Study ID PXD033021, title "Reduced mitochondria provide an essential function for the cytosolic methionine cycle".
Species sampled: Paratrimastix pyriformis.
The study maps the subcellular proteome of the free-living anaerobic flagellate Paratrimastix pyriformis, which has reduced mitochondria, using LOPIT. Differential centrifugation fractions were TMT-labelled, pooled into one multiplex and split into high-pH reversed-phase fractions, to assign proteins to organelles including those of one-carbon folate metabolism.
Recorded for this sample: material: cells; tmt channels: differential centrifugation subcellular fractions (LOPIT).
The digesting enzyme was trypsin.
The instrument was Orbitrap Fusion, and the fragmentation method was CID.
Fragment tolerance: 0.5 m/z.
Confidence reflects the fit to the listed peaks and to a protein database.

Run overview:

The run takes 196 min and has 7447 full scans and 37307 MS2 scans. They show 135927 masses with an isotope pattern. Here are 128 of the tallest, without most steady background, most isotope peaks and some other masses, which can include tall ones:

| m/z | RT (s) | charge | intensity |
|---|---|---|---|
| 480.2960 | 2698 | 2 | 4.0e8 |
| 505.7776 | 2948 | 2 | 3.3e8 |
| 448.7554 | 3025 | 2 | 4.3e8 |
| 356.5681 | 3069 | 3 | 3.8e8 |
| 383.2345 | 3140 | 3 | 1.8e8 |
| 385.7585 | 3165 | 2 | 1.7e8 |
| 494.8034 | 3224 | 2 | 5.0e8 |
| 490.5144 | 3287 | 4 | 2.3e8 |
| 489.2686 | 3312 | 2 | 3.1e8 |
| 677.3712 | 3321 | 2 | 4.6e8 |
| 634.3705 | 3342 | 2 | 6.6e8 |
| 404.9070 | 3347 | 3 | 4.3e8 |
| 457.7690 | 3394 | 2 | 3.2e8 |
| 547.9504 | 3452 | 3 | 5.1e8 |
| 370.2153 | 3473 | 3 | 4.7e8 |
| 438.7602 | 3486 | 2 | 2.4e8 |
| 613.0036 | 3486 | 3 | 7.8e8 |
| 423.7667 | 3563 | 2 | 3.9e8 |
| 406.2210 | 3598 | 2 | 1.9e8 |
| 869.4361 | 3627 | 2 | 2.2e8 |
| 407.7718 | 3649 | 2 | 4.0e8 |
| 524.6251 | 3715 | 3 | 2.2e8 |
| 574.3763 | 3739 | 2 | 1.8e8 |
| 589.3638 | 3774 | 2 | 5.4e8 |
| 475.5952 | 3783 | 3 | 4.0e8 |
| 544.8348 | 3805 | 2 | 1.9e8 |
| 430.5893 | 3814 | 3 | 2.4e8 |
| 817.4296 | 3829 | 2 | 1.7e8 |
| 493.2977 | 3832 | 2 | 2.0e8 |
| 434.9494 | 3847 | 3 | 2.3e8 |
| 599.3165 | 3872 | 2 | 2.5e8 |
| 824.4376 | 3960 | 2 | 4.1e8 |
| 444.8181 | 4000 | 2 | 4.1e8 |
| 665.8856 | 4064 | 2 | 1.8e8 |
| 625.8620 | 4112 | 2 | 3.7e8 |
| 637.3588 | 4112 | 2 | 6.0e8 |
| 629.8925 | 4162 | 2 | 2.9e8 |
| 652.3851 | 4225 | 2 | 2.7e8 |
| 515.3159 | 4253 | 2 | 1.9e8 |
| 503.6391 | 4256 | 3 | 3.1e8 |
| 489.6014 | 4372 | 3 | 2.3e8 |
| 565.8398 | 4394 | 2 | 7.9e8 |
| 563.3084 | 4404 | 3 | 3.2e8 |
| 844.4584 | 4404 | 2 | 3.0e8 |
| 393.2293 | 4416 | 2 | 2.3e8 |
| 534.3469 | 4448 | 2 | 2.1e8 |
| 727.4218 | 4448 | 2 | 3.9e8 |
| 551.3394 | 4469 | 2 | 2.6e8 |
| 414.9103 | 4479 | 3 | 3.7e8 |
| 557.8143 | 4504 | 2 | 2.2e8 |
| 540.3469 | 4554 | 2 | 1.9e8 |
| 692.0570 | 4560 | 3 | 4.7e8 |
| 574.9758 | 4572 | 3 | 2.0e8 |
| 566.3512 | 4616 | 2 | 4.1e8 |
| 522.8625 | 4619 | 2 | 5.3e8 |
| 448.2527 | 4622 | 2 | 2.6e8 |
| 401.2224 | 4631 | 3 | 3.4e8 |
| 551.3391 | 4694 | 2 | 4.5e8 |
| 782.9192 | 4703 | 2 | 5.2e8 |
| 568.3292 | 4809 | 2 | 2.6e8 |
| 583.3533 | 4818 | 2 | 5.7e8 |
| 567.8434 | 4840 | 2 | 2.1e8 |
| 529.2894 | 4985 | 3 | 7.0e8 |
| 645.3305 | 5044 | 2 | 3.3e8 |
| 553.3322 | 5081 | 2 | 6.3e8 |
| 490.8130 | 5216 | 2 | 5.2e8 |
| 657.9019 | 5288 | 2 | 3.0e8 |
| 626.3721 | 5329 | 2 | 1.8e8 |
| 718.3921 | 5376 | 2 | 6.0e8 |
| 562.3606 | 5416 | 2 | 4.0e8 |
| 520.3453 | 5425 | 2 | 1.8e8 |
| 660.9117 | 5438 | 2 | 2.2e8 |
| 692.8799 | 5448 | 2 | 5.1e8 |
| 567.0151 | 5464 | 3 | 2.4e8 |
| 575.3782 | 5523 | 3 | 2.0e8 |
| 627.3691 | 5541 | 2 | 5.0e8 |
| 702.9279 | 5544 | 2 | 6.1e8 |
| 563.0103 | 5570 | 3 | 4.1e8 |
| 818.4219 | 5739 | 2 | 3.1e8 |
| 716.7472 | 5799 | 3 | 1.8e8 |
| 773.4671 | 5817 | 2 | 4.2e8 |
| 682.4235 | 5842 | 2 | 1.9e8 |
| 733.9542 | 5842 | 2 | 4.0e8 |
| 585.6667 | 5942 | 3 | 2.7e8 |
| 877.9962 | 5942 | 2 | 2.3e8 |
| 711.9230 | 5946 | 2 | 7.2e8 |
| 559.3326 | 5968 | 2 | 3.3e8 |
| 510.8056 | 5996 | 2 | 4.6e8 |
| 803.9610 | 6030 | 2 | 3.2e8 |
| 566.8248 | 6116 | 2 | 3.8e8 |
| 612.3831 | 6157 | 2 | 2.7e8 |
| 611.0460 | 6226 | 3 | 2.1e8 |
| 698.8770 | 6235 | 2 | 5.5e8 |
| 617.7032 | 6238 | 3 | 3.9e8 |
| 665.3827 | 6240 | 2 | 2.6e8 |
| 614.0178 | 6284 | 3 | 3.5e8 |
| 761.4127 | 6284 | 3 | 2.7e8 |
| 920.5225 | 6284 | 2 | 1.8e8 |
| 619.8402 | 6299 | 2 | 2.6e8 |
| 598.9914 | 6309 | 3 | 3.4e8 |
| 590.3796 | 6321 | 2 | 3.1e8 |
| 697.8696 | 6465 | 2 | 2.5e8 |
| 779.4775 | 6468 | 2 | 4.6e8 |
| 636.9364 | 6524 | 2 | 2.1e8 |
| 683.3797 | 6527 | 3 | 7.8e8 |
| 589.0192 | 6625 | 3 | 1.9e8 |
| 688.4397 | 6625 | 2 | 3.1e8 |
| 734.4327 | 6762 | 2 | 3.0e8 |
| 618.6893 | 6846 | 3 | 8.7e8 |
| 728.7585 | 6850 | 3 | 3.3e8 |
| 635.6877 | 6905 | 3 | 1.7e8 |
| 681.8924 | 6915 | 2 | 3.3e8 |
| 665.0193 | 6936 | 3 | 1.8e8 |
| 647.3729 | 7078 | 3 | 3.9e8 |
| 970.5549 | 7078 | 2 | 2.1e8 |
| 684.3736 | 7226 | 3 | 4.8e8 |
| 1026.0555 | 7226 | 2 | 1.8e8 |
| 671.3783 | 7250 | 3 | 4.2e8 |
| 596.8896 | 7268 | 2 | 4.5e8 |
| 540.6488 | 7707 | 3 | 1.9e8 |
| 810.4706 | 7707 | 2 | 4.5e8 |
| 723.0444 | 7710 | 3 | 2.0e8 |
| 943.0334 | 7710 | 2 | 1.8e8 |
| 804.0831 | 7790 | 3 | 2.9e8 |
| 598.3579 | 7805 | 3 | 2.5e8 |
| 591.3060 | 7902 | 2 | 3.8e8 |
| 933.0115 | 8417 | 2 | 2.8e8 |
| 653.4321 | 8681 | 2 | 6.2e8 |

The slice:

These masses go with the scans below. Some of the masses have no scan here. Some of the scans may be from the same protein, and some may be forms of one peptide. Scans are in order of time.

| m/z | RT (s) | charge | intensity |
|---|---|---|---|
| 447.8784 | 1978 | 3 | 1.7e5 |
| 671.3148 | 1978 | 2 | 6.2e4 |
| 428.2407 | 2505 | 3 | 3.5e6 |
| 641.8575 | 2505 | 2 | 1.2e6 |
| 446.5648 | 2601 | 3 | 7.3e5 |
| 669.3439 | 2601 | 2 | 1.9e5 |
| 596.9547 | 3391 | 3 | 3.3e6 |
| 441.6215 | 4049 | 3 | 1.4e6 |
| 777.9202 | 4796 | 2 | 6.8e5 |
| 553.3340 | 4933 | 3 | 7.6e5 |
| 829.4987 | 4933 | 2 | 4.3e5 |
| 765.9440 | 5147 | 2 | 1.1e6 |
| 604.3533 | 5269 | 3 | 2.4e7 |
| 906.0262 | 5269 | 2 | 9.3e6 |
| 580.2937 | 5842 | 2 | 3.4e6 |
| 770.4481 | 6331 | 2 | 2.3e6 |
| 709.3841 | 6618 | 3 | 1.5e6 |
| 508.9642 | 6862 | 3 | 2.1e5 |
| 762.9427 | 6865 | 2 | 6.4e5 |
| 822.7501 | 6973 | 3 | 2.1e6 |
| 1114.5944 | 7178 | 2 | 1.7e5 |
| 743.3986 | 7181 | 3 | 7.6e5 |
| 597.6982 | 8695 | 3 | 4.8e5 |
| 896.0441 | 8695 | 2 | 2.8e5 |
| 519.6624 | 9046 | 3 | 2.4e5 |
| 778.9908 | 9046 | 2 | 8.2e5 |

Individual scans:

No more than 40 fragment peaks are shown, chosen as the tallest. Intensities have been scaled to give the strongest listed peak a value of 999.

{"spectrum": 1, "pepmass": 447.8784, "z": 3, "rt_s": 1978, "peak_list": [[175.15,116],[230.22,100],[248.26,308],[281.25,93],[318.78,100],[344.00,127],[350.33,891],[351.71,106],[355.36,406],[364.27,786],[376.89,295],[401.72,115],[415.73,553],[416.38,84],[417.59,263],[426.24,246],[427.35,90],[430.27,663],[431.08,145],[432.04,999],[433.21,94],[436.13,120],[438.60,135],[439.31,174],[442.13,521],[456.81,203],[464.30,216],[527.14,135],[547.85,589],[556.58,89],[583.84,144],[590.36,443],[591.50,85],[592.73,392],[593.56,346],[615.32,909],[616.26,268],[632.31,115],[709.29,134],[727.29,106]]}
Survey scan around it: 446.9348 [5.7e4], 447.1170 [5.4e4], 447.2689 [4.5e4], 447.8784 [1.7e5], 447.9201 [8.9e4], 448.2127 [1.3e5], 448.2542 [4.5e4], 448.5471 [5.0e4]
Fragment ions: y1 +R at 175.15 | y4 +YYN at 615.32 | y5 2+ +H at 376.89 | y6 2+ +C(cam) at 456.81 | b2 +(tmt)-AE at 430.27 | b3 +C(cam) at 590.36 | b4 +H at 727.29 | b4 2+ at 364.27 | b6 2+ +YY at 527.14 | b4-H2O 2+ at 355.36 | prec-H2O 3+ at 442.13 | b2 isotope at 431.08 | b3 isotope at 591.50 | y4 isotope at 616.26
Best match: (tmt)-AEC(cam)HYYNR
Match confidence: 98%

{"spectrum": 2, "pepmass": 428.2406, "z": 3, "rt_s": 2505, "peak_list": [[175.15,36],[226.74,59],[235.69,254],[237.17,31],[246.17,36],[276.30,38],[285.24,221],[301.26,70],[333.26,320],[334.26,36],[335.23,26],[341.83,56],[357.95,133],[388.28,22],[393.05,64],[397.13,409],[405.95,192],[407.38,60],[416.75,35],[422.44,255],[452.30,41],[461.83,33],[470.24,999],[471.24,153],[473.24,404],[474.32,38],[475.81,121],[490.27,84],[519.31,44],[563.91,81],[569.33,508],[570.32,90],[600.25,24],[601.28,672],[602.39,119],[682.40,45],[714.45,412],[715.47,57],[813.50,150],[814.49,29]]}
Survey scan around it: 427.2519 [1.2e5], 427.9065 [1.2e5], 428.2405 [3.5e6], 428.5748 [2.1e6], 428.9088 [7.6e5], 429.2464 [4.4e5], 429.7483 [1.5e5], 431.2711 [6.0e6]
Fragment ions: y1 +R at 175.15 | y2 +A at 246.17 | y3 +S at 333.26 | y4 +H at 470.24 | y4 2+ at 235.69 | y5 +V at 569.33 | y5 2+ at 285.24 | y6 +I at 682.40 | y6 2+ at 341.83 | y7 2+ +Q at 405.95 | b3 +(tmt)-GAD at 473.24 | b4 +Q at 601.28 | b5 +I at 714.45 | b5 2+ at 357.95 | b6 +V at 813.50 | b6 2+ at 407.38 | b7 2+ +H at 475.81 | b8 2+ +S at 519.31 | y4-H2O at 452.30 | y5-H2O 2+ at 276.30 | prec-H2O 3+ at 422.44 | y4 isotope at 471.24 | b3 isotope at 474.32 | y5 isotope at 570.32 | b4 isotope at 602.39 | b5 isotope at 715.47 | b6 isotope at 814.49
Best match: (tmt)-GADQIVHSAR
Match confidence: 99%

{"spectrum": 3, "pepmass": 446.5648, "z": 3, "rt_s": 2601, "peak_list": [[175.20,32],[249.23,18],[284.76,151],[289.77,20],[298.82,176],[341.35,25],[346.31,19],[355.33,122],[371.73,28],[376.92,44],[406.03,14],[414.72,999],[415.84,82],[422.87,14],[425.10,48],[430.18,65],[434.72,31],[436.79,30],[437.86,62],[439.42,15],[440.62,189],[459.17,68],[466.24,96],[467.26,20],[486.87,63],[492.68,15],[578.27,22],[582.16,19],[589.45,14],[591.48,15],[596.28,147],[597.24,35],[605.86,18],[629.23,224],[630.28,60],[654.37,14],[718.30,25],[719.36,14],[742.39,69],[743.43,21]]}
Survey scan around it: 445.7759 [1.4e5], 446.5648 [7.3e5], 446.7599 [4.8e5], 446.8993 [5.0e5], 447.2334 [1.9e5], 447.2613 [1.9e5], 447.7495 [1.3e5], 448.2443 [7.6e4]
Fragment ions: y1 +R at 175.20 | y3 +YQ at 466.24 | y4 +Y at 629.23 | y5 +L at 742.39 | y5 2+ at 371.73 | b2 +(tmt)-ND at 459.17 | b3 +H at 596.28 | b3 2+ at 298.82 | b4 2+ +L at 355.33 | b5 2+ +Y at 436.79 | b3-H2O at 578.27 | y3 isotope at 467.26 | b3 isotope at 597.24 | y4 isotope at 630.28 | y5 isotope at 743.43
Best match: (tmt)-NDHLYYQR
Match confidence: 85%
Alternative assignments: other (15%)

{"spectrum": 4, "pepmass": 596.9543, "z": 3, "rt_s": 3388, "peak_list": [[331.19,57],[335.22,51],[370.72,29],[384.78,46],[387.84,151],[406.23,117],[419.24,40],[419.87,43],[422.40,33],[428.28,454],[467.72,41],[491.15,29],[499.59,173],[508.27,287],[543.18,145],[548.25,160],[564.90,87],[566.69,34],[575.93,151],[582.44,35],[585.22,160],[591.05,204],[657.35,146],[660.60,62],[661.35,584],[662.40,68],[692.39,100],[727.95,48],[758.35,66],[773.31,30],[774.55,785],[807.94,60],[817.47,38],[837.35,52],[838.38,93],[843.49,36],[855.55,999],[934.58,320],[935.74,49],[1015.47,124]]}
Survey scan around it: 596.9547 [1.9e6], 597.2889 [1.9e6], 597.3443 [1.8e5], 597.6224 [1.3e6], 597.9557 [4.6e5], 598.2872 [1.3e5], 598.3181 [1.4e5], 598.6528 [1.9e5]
Fragment ions: y2 +C(cam)R at 335.22 | y3 +A at 406.23 | y4 +H at 543.18 | y5 +N at 657.35 | y6 +T at 758.35 | y7 +P at 855.55 | y7 2+ at 428.28 | y8 +C(cam) at 1015.47 | y8 2+ at 508.27 | y9 2+ +L at 564.90 | b1 +(tmt)-T at 331.19 | b2 +C(cam) at 491.15 | b3 +G at 548.25 | b4 +L at 661.35 | b5 +L at 774.55 | b5 2+ at 387.84 | b6 +C(cam) at 934.58 | b6 2+ at 467.72 | b10 2+ at 692.39 | b11 2+ +A at 727.95 | b12 2+ +C(cam) at 807.94 | y7-NH3 at 838.38 | y7-H2O 2+ at 419.24 | prec-H2O 3+ at 591.05 | b4 isotope at 662.40 | b6 isotope at 935.74
Best match: (tmt)-TC(cam)GLLC(cam)PTNHAC(cam)R
Match confidence: 99%

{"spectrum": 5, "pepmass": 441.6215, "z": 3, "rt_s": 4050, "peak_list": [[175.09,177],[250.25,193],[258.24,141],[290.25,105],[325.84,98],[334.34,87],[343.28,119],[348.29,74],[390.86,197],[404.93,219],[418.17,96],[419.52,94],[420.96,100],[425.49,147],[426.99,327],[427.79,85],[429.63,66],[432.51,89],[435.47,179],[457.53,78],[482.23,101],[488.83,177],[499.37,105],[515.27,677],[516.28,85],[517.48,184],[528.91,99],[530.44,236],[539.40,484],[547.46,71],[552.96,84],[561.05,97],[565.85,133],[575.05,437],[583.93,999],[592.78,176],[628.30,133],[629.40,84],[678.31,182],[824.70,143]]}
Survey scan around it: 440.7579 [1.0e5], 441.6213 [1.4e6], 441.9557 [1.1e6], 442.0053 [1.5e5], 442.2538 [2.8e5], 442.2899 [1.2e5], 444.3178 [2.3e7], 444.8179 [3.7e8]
Fragment ions: y1 +R at 175.09 | y4 +ATA at 418.17 | y5 +P at 515.27 | y5 2+ at 258.24 | y6 +L at 628.30 | b1 +(tmt)-L at 343.28 | b2 +R at 499.37 | b2 2+ at 250.25 | b4 2+ +PV at 348.29 | b5 2+ +L at 404.93 | b7 2+ +PA at 488.83 | b8 2+ +T at 539.40 | b9 2+ +A at 575.05 | b8-H2O 2+ at 530.44 | b9-H2O 2+ at 565.85 | y5 isotope at 516.28
Best match: (tmt)-LRPVLPATAR
Match confidence: 99%

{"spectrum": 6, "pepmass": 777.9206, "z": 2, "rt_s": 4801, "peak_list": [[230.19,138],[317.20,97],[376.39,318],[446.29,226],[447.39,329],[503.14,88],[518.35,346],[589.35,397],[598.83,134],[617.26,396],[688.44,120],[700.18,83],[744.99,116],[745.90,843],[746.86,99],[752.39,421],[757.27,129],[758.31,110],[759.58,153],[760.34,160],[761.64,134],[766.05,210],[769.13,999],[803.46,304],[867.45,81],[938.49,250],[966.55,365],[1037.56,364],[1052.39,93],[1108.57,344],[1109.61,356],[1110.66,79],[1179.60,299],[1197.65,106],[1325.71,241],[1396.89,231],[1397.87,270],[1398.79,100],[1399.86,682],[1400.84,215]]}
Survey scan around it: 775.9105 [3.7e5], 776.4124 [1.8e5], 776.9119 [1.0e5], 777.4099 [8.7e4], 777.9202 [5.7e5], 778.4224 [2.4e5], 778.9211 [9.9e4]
Fragment ions: y1 +K(tmt) at 376.39 | y2 +A at 447.39 | y3 +A at 518.35 | y4 +A at 589.35 | y5 +Y at 752.39 | y6 +W at 938.49 | y8 +GN at 1109.61 | b1 +(tmt)-S at 317.20 | b2 +E at 446.29 | b4 +GN at 617.26 | b5 +W at 803.46 | b6 +Y at 966.55 | b7 +A at 1037.56 | b8 +A at 1108.57 | b9 +A at 1179.60 | prec-H2O 2+ at 769.13 | y8 isotope at 1110.66
Best match: (tmt)-SEGNWYAAAK(tmt)
Match confidence: 99%

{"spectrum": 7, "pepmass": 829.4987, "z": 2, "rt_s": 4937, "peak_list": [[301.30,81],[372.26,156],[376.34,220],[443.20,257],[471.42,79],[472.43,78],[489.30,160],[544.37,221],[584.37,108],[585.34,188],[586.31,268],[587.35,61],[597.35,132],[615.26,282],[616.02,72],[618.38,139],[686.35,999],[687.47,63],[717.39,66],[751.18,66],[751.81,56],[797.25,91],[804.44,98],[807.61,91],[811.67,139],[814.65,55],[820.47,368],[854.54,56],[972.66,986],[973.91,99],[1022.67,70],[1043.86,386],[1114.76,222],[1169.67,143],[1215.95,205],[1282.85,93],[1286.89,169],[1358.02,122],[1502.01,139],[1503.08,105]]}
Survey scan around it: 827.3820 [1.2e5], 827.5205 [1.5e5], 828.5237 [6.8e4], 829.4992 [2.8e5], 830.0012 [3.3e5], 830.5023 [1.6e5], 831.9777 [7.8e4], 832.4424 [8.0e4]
Fragment ions: y1 +K(tmt) at 376.34 | y2 +I at 489.30 | y3 +E at 618.38 | y4 +V at 717.39 | y5 +S at 804.44 | y7 +PA at 972.66 | y8 +A at 1043.86 | y9 +A at 1114.76 | y10 +T at 1215.95 | y11 +A at 1286.89 | y12 +A at 1358.02 | b1 +(tmt)-A at 301.30 | b2 +A at 372.26 | b3 +A at 443.20 | b4 +T at 544.37 | b5 +A at 615.26 | b6 +A at 686.35 | b8 +PA at 854.54 | b11 +SVE at 1169.67 | b12 +I at 1282.85 | y2-H2O at 471.42 | b5-H2O at 597.35 | b10-H2O at 1022.67 | prec-H2O 2+ at 820.47 | b6 isotope at 687.47
Best match: (tmt)-AAATAAPASVEIK(tmt)
Match confidence: 99%

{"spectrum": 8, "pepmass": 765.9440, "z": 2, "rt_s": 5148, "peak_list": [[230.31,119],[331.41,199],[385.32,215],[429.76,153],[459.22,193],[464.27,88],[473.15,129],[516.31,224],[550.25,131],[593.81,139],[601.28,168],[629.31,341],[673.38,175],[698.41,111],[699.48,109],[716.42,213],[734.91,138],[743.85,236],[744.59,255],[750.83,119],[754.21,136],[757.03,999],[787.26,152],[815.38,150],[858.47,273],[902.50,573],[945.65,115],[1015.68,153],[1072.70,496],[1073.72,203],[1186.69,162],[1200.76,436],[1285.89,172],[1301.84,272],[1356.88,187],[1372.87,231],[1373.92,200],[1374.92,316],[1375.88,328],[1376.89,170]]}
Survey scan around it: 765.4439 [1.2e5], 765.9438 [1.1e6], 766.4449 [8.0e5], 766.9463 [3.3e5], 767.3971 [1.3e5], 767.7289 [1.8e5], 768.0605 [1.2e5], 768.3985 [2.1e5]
Fragment ions: y6 at 673.38 | y7 +A at 744.59 | y8 +A at 815.38 | y9 +S at 902.50 | y10 +L at 1015.68 | y11 +G at 1072.70 | y12 +Q at 1200.76 | b1 +(tmt)-T at 331.41 | b2 +Q at 459.22 | b3 +G at 516.31 | b4 +L at 629.31 | b5 +S at 716.42 | b6 +A at 787.26 | b7 +A at 858.47 | b8 +S at 945.65 | b10 +QL at 1186.69 | b11 +V at 1285.89 | b12 +A at 1356.88 | b5-H2O at 698.41 | a4 or y12 2+ at 601.28 | prec-H2O 2+ at 757.03
Best match: (tmt)-TQGLSAASQLVAR
Match confidence: 99%

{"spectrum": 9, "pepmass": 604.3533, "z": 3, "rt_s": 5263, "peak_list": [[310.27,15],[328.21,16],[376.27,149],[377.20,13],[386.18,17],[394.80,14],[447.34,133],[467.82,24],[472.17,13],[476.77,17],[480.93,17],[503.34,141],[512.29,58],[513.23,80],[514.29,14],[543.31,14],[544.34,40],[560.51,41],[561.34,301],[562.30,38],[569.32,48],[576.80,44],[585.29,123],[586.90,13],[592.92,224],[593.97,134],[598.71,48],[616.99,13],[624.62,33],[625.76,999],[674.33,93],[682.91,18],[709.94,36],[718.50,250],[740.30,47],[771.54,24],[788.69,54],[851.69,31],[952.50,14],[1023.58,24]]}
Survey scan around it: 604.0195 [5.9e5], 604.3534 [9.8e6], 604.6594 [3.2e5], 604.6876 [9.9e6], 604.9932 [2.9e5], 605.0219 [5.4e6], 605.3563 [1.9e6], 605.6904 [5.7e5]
Fragment ions: y1 +K(tmt) at 376.27 | y2 +A at 447.34 | y3 +N at 561.34 | y5 +NL at 788.69 | b3 +(tmt)-NPA at 512.29 | b6 +IPE at 851.69 | b7 +T at 952.50 | b8 +A at 1023.58 | b9 2+ +N at 569.32 | b10 2+ +L at 625.76 | b12 2+ +NA at 718.50 | y3-NH3 at 544.34 | y5-NH3 at 771.54 | b7-H2O 2+ at 467.82 | b8-H2O 2+ at 503.34 | b9-H2O 2+ at 560.51 | y9-NH3 2+ or y9-H2O 2+ at 585.29 | y4 or b11-H2O 2+ at 674.33 | prec-H2O 3+ at 598.71 | y1 isotope at 377.20 | y3 isotope at 562.30
Best match: (tmt)-NPAIPETANLNAK(tmt)
Match confidence: 99%

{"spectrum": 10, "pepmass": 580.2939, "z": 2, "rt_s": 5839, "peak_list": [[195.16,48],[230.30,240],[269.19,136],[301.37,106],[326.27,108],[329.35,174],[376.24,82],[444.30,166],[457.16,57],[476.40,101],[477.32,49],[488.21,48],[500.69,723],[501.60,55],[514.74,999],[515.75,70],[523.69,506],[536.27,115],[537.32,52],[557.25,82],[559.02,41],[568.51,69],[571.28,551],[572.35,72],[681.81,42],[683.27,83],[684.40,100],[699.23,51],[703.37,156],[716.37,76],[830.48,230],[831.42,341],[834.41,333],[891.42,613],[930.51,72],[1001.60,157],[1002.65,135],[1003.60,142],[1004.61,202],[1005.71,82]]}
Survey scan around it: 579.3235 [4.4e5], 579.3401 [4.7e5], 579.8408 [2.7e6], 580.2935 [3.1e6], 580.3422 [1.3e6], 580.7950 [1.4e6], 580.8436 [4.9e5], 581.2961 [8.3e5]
Fragment ions: y2 +HL at 269.19 | y3 +G at 326.27 | y4 +M at 457.16 | y6 +QM at 716.37 | y7 +D at 831.42 | b1 +(tmt)-V at 329.35 | b2 +D at 444.30 | b4 +QM at 703.37 | b5 +M at 834.41 | b6 +G at 891.42 | b7 2+ +H at 514.74 | y6-NH3 at 699.23 | a1 at 301.37 | prec-H2O 2+ at 571.28
Best match: (tmt)-VDQMMGHL
Match confidence: 99%

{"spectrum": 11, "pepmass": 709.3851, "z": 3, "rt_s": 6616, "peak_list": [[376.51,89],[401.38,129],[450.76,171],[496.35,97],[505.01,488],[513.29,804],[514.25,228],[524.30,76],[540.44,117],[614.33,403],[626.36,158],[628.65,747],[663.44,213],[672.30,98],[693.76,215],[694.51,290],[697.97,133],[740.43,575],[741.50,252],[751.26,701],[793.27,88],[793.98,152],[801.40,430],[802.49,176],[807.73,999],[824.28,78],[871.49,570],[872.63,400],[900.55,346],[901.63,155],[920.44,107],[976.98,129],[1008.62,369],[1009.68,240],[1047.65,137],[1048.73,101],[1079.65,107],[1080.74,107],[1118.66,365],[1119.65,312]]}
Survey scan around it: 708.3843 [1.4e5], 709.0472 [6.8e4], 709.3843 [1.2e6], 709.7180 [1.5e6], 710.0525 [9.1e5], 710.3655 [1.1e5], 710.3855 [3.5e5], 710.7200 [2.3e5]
Fragment ions: y4 at 513.29 | y5 +I at 626.36 | y6 +N at 740.43 | y7 +M at 871.49 | y8 +H at 1008.62 | y8 2+ at 505.01 | y9 +A at 1079.65 | y9 2+ at 540.44 | y11 2+ +VF at 663.44 | b5 at 672.30 | b6 +E at 801.40 | b7 +V at 900.55 | b7 2+ at 450.76 | b8 +F at 1047.65 | b8 2+ at 524.30 | b9 +A at 1118.66 | b10 2+ +H at 628.65 | b11 2+ +M at 693.76 | b12 2+ +N at 751.26 | b13 2+ +I at 807.73 | b15 2+ +PQ at 920.44 | b16 2+ +I at 976.98 | b6 2+ or a2 at 401.38 | y4 isotope at 514.25 | y6 isotope at 741.50 | b6 isotope at 802.49 | y7 isotope at 872.63 | b7 isotope at 901.63 | y8 isotope at 1009.68 | b8 isotope at 1048.73 | b9 isotope at 1119.65
Best match: (tmt)-QAATAEVFAHMNIPQIR
Match confidence: 99%

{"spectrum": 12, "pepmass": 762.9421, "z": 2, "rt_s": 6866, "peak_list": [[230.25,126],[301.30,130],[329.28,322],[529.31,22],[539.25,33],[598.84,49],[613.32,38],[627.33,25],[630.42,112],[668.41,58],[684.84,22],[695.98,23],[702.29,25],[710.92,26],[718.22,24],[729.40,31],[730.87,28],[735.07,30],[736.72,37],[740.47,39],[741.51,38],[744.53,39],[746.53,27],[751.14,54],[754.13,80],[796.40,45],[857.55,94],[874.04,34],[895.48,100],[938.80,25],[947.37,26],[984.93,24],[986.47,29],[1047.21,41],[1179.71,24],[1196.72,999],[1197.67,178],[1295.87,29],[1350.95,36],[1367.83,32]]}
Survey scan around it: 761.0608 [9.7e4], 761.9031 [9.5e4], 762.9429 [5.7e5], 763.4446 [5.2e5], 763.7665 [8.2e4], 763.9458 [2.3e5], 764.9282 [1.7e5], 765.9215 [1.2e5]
Fragment ions: y5 at 630.42 | y6 +V at 729.40 | y7 +Q at 857.55 | y8 +E at 986.47 | y10 +PL at 1196.72 | y10 2+ at 598.84 | b1 +(tmt)-V at 329.28 | b3 +PL at 539.25 | b4 +E at 668.41 | b5 +Q at 796.40 | b6 +V at 895.48 | b10 at 1350.95 | y5-NH3 at 613.32 | y10-NH3 at 1179.71 | a1 at 301.30 | prec-H2O 2+ at 754.13 | y10 isotope at 1197.67
Best match: (tmt)-VPLEQVPNIMR
Match confidence: 99%

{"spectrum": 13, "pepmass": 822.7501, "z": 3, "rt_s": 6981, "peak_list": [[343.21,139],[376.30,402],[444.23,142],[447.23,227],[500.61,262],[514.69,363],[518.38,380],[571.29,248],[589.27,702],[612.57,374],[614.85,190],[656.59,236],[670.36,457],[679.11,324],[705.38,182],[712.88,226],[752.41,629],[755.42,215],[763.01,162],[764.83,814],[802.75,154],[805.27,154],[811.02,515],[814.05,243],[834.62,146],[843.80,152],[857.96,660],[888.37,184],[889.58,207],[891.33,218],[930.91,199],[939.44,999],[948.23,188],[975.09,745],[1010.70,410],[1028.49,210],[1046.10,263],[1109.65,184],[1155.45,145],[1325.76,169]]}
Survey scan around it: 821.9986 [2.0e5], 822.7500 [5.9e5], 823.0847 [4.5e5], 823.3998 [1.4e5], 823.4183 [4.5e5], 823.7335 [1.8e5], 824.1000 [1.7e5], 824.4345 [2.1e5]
Against scan 6, the neutral mass is about 911.40 Da heavier. Recurring here: that scan's y1, y2, y3, y4, y5 and y8.
Fragment ions: y1 +K(tmt) at 376.30 | y2 +A at 447.23 | y3 +A at 518.38 | y4 +A at 589.27 | y5 +Y at 752.41 | y8 +GNW at 1109.65 | y10 +SE at 1325.76 | y15 2+ at 948.23 | b2 +(tmt)-VD at 444.23 | b5 +QMM at 834.62 | b6 +G at 891.33 | b7 +H at 1028.49 | b7 2+ at 514.69 | b9 2+ +LS at 614.85 | b10 2+ +E at 679.11 | b12 2+ +GN at 764.83 | b13 2+ +W at 857.96 | b14 2+ +Y at 939.44 | b15 2+ +A at 975.09 | b16 2+ +A at 1010.70 | b17 2+ +A at 1046.10 | b10-H2O 2+ at 670.36 | b8 2+ or y4-H2O at 571.29 | b14-NH3 2+ or b14-H2O 2+ at 930.91
Best match: (tmt)-VDQMMGHLSEGNWYAAAK(tmt)
Match confidence: 99%

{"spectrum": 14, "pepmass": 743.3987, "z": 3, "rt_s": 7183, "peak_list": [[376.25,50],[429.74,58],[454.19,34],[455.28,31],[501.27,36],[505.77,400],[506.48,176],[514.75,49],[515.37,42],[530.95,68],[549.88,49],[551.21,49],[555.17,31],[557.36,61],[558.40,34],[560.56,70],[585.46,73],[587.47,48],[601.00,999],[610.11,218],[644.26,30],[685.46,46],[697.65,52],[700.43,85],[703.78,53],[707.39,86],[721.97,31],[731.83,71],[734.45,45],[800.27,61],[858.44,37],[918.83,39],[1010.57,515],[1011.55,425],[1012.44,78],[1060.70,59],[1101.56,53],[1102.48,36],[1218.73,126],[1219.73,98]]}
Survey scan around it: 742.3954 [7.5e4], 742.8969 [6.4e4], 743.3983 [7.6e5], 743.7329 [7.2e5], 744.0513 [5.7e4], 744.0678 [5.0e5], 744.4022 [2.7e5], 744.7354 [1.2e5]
Fragment ions: y5 at 557.36 | y6 +Q at 685.46 | y9 +PLD at 1010.57 | y9 2+ at 505.77 | b3 +(tmt)-DEL at 587.47 | b4 +I at 700.43 | b6 +GT at 858.44 | b9 +C(cam)TV at 1218.73 | b9 2+ at 610.11 | b8-H2O at 1101.56 | b9-H2O 2+ at 601.00 | b8-H2O isotope at 1102.48 | b9 isotope at 1219.73
Best match: (tmt)-DELIGTC(cam)TVPLDQPALTR
Match confidence: 90%

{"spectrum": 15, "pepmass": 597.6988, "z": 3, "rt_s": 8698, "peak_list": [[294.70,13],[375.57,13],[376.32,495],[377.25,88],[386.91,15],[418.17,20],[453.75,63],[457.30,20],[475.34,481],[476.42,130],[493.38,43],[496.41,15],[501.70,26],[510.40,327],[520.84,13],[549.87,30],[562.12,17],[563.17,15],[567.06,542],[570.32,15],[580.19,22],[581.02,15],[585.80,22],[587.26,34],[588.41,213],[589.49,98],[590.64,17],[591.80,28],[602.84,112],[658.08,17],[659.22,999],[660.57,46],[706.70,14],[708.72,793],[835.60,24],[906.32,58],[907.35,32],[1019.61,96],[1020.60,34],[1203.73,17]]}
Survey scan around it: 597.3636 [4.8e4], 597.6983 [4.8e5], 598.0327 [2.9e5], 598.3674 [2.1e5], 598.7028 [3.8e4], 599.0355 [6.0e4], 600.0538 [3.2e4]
Fragment ions: y1 +K(tmt) at 376.32 | y2 +V at 475.34 | y3 +I at 588.41 | b6 at 835.60 | b6 2+ at 418.17 | b7 +A at 906.32 | b7 2+ at 453.75 | b8 +L at 1019.61 | b8 2+ at 510.40 | b9 2+ +L at 567.06 | b10 +A at 1203.73 | b12 2+ +IV at 708.72 | b11 2+ or y4 at 659.22 | prec-H2O 3+ at 591.80 | y2 isotope at 476.42 | y3 isotope at 589.49 | b7 isotope at 907.35 | b8 isotope at 1020.60
Best match: (tmt)-FGQSADALLAIVK(tmt)
Match confidence: 99%

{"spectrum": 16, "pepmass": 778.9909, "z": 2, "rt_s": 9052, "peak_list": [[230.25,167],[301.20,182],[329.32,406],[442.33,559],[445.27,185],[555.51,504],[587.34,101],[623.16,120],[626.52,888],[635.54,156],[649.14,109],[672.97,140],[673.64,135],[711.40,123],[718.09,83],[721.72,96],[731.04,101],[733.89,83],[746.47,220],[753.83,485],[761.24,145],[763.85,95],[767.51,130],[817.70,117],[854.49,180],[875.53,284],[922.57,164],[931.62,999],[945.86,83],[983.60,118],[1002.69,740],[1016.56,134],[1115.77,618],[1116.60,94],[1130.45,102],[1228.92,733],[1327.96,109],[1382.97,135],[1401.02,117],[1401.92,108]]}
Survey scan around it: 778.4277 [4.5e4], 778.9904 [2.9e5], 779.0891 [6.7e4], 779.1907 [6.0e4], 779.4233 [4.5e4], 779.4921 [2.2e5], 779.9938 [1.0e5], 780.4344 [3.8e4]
Fragment ions: y8 at 931.62 | y9 +A at 1002.69 | y10 +L at 1115.77 | y11 +L at 1228.92 | b1 +(tmt)-V at 329.32 | b2 +L at 442.33 | b3 +L at 555.51 | b4 +A at 626.52 | b7 +PLF at 983.60 | b11 at 1382.97 | a1 at 301.20 | y10 isotope at 1116.60
Best match: (tmt)-VLLAPLFSQALR
Match confidence: 99%

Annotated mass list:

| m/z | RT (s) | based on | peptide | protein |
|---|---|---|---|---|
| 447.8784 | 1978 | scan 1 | (tmt)-AEC(cam)HYYNR | dihydropyrimidine dehydrogenase (NADP(+)) (A0ABQ8UP25) |
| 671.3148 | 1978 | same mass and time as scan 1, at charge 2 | (tmt)-AEC(cam)HYYNR | dihydropyrimidine dehydrogenase (NADP(+)) (A0ABQ8UP25) |
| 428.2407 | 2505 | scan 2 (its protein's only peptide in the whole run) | (tmt)-GADQIVHSAR | peptidylprolyl isomerase (A0ABQ8UDE8) (rests on one peptide) |
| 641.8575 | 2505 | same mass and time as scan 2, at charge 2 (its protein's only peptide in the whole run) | (tmt)-GADQIVHSAR | peptidylprolyl isomerase (A0ABQ8UDE8) (rests on one peptide) |
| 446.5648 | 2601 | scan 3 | (tmt)-NDHLYYQR | C2 domain-containing protein (A0ABQ8UT28) |
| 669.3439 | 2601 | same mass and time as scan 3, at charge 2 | (tmt)-NDHLYYQR | C2 domain-containing protein (A0ABQ8UT28) |
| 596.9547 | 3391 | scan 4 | (tmt)-TC(cam)GLLC(cam)PTNHAC(cam)R | dihydropyrimidine dehydrogenase (NADP(+)) (A0ABQ8UP25) |
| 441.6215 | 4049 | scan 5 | (tmt)-LRPVLPATAR | C2 domain-containing protein (A0ABQ8UT28) |
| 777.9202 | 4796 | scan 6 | (tmt)-SEGNWYAAAK(tmt) | dihydropyrimidine dehydrogenase (NADP(+)) (A0ABQ8UP25) |
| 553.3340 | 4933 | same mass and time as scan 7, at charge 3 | (tmt)-AAATAAPASVEIK(tmt) | dihydropyrimidine dehydrogenase (NADP(+)) (A0ABQ8UP25) |
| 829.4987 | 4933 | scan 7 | (tmt)-AAATAAPASVEIK(tmt) | dihydropyrimidine dehydrogenase (NADP(+)) (A0ABQ8UP25) |
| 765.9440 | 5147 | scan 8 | (tmt)-TQGLSAASQLVAR | C2 domain-containing protein (A0ABQ8UT28) |
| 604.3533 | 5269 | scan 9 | (tmt)-NPAIPETANLNAK(tmt) | dihydropyrimidine dehydrogenase (NADP(+)) (A0ABQ8UP25) |
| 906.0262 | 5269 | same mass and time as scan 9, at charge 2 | (tmt)-NPAIPETANLNAK(tmt) | dihydropyrimidine dehydrogenase (NADP(+)) (A0ABQ8UP25) |
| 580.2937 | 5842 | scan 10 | (tmt)-VDQMMGHL | dihydropyrimidine dehydrogenase (NADP(+)) (A0ABQ8UP25) |
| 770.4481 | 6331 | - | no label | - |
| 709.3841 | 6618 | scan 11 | (tmt)-QAATAEVFAHMNIPQIR | dihydropyrimidine dehydrogenase (NADP(+)) (A0ABQ8UP25) |
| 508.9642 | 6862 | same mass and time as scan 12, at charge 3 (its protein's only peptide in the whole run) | (tmt)-VPLEQVPNIMR | Flagellar associated protein (A0ABQ8U6K7) (rests on one peptide) |
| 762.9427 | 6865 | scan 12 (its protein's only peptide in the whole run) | (tmt)-VPLEQVPNIMR | Flagellar associated protein (A0ABQ8U6K7) (rests on one peptide) |
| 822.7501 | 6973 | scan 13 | (tmt)-VDQMMGHLSEGNWYAAAK(tmt) | dihydropyrimidine dehydrogenase (NADP(+)) (A0ABQ8UP25) |
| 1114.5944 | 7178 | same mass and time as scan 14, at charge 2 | (tmt)-DELIGTC(cam)TVPLDQPALTR | C2 domain-containing protein (A0ABQ8UT28) |
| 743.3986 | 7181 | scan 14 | (tmt)-DELIGTC(cam)TVPLDQPALTR | C2 domain-containing protein (A0ABQ8UT28) |
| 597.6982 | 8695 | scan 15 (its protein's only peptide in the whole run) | (tmt)-FGQSADALLAIVK(tmt) | Cyclin H (A0ABQ8UGF0) (rests on one peptide) |
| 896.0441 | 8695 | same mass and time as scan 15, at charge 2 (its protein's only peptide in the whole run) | (tmt)-FGQSADALLAIVK(tmt) | Cyclin H (A0ABQ8UGF0) (rests on one peptide) |
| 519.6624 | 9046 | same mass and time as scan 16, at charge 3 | (tmt)-VLLAPLFSQALR | C2 domain-containing protein (A0ABQ8UT28) |
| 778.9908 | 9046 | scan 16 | (tmt)-VLLAPLFSQALR | C2 domain-containing protein (A0ABQ8UT28) |

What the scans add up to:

- Scans 1, 4, 6, 7, 9, 10, 11 and 13: 8 peptides of dihydropyrimidine dehydrogenase (NADP(+)) (PAPYR_2780, A0ABQ8UP25). These scans cover residues 7-19, 39-46, 96-113, 124-136 and 155-184 of its 1051 residues.
- Scans 3, 5, 8, 14 and 16: 5 peptides of C2 domain-containing protein (PAPYR_905, A0ABQ8UT28). These scans cover residues 630-639, 706-723, 837-849, 1163-1170 and 1261-1272 of its 1717 residues.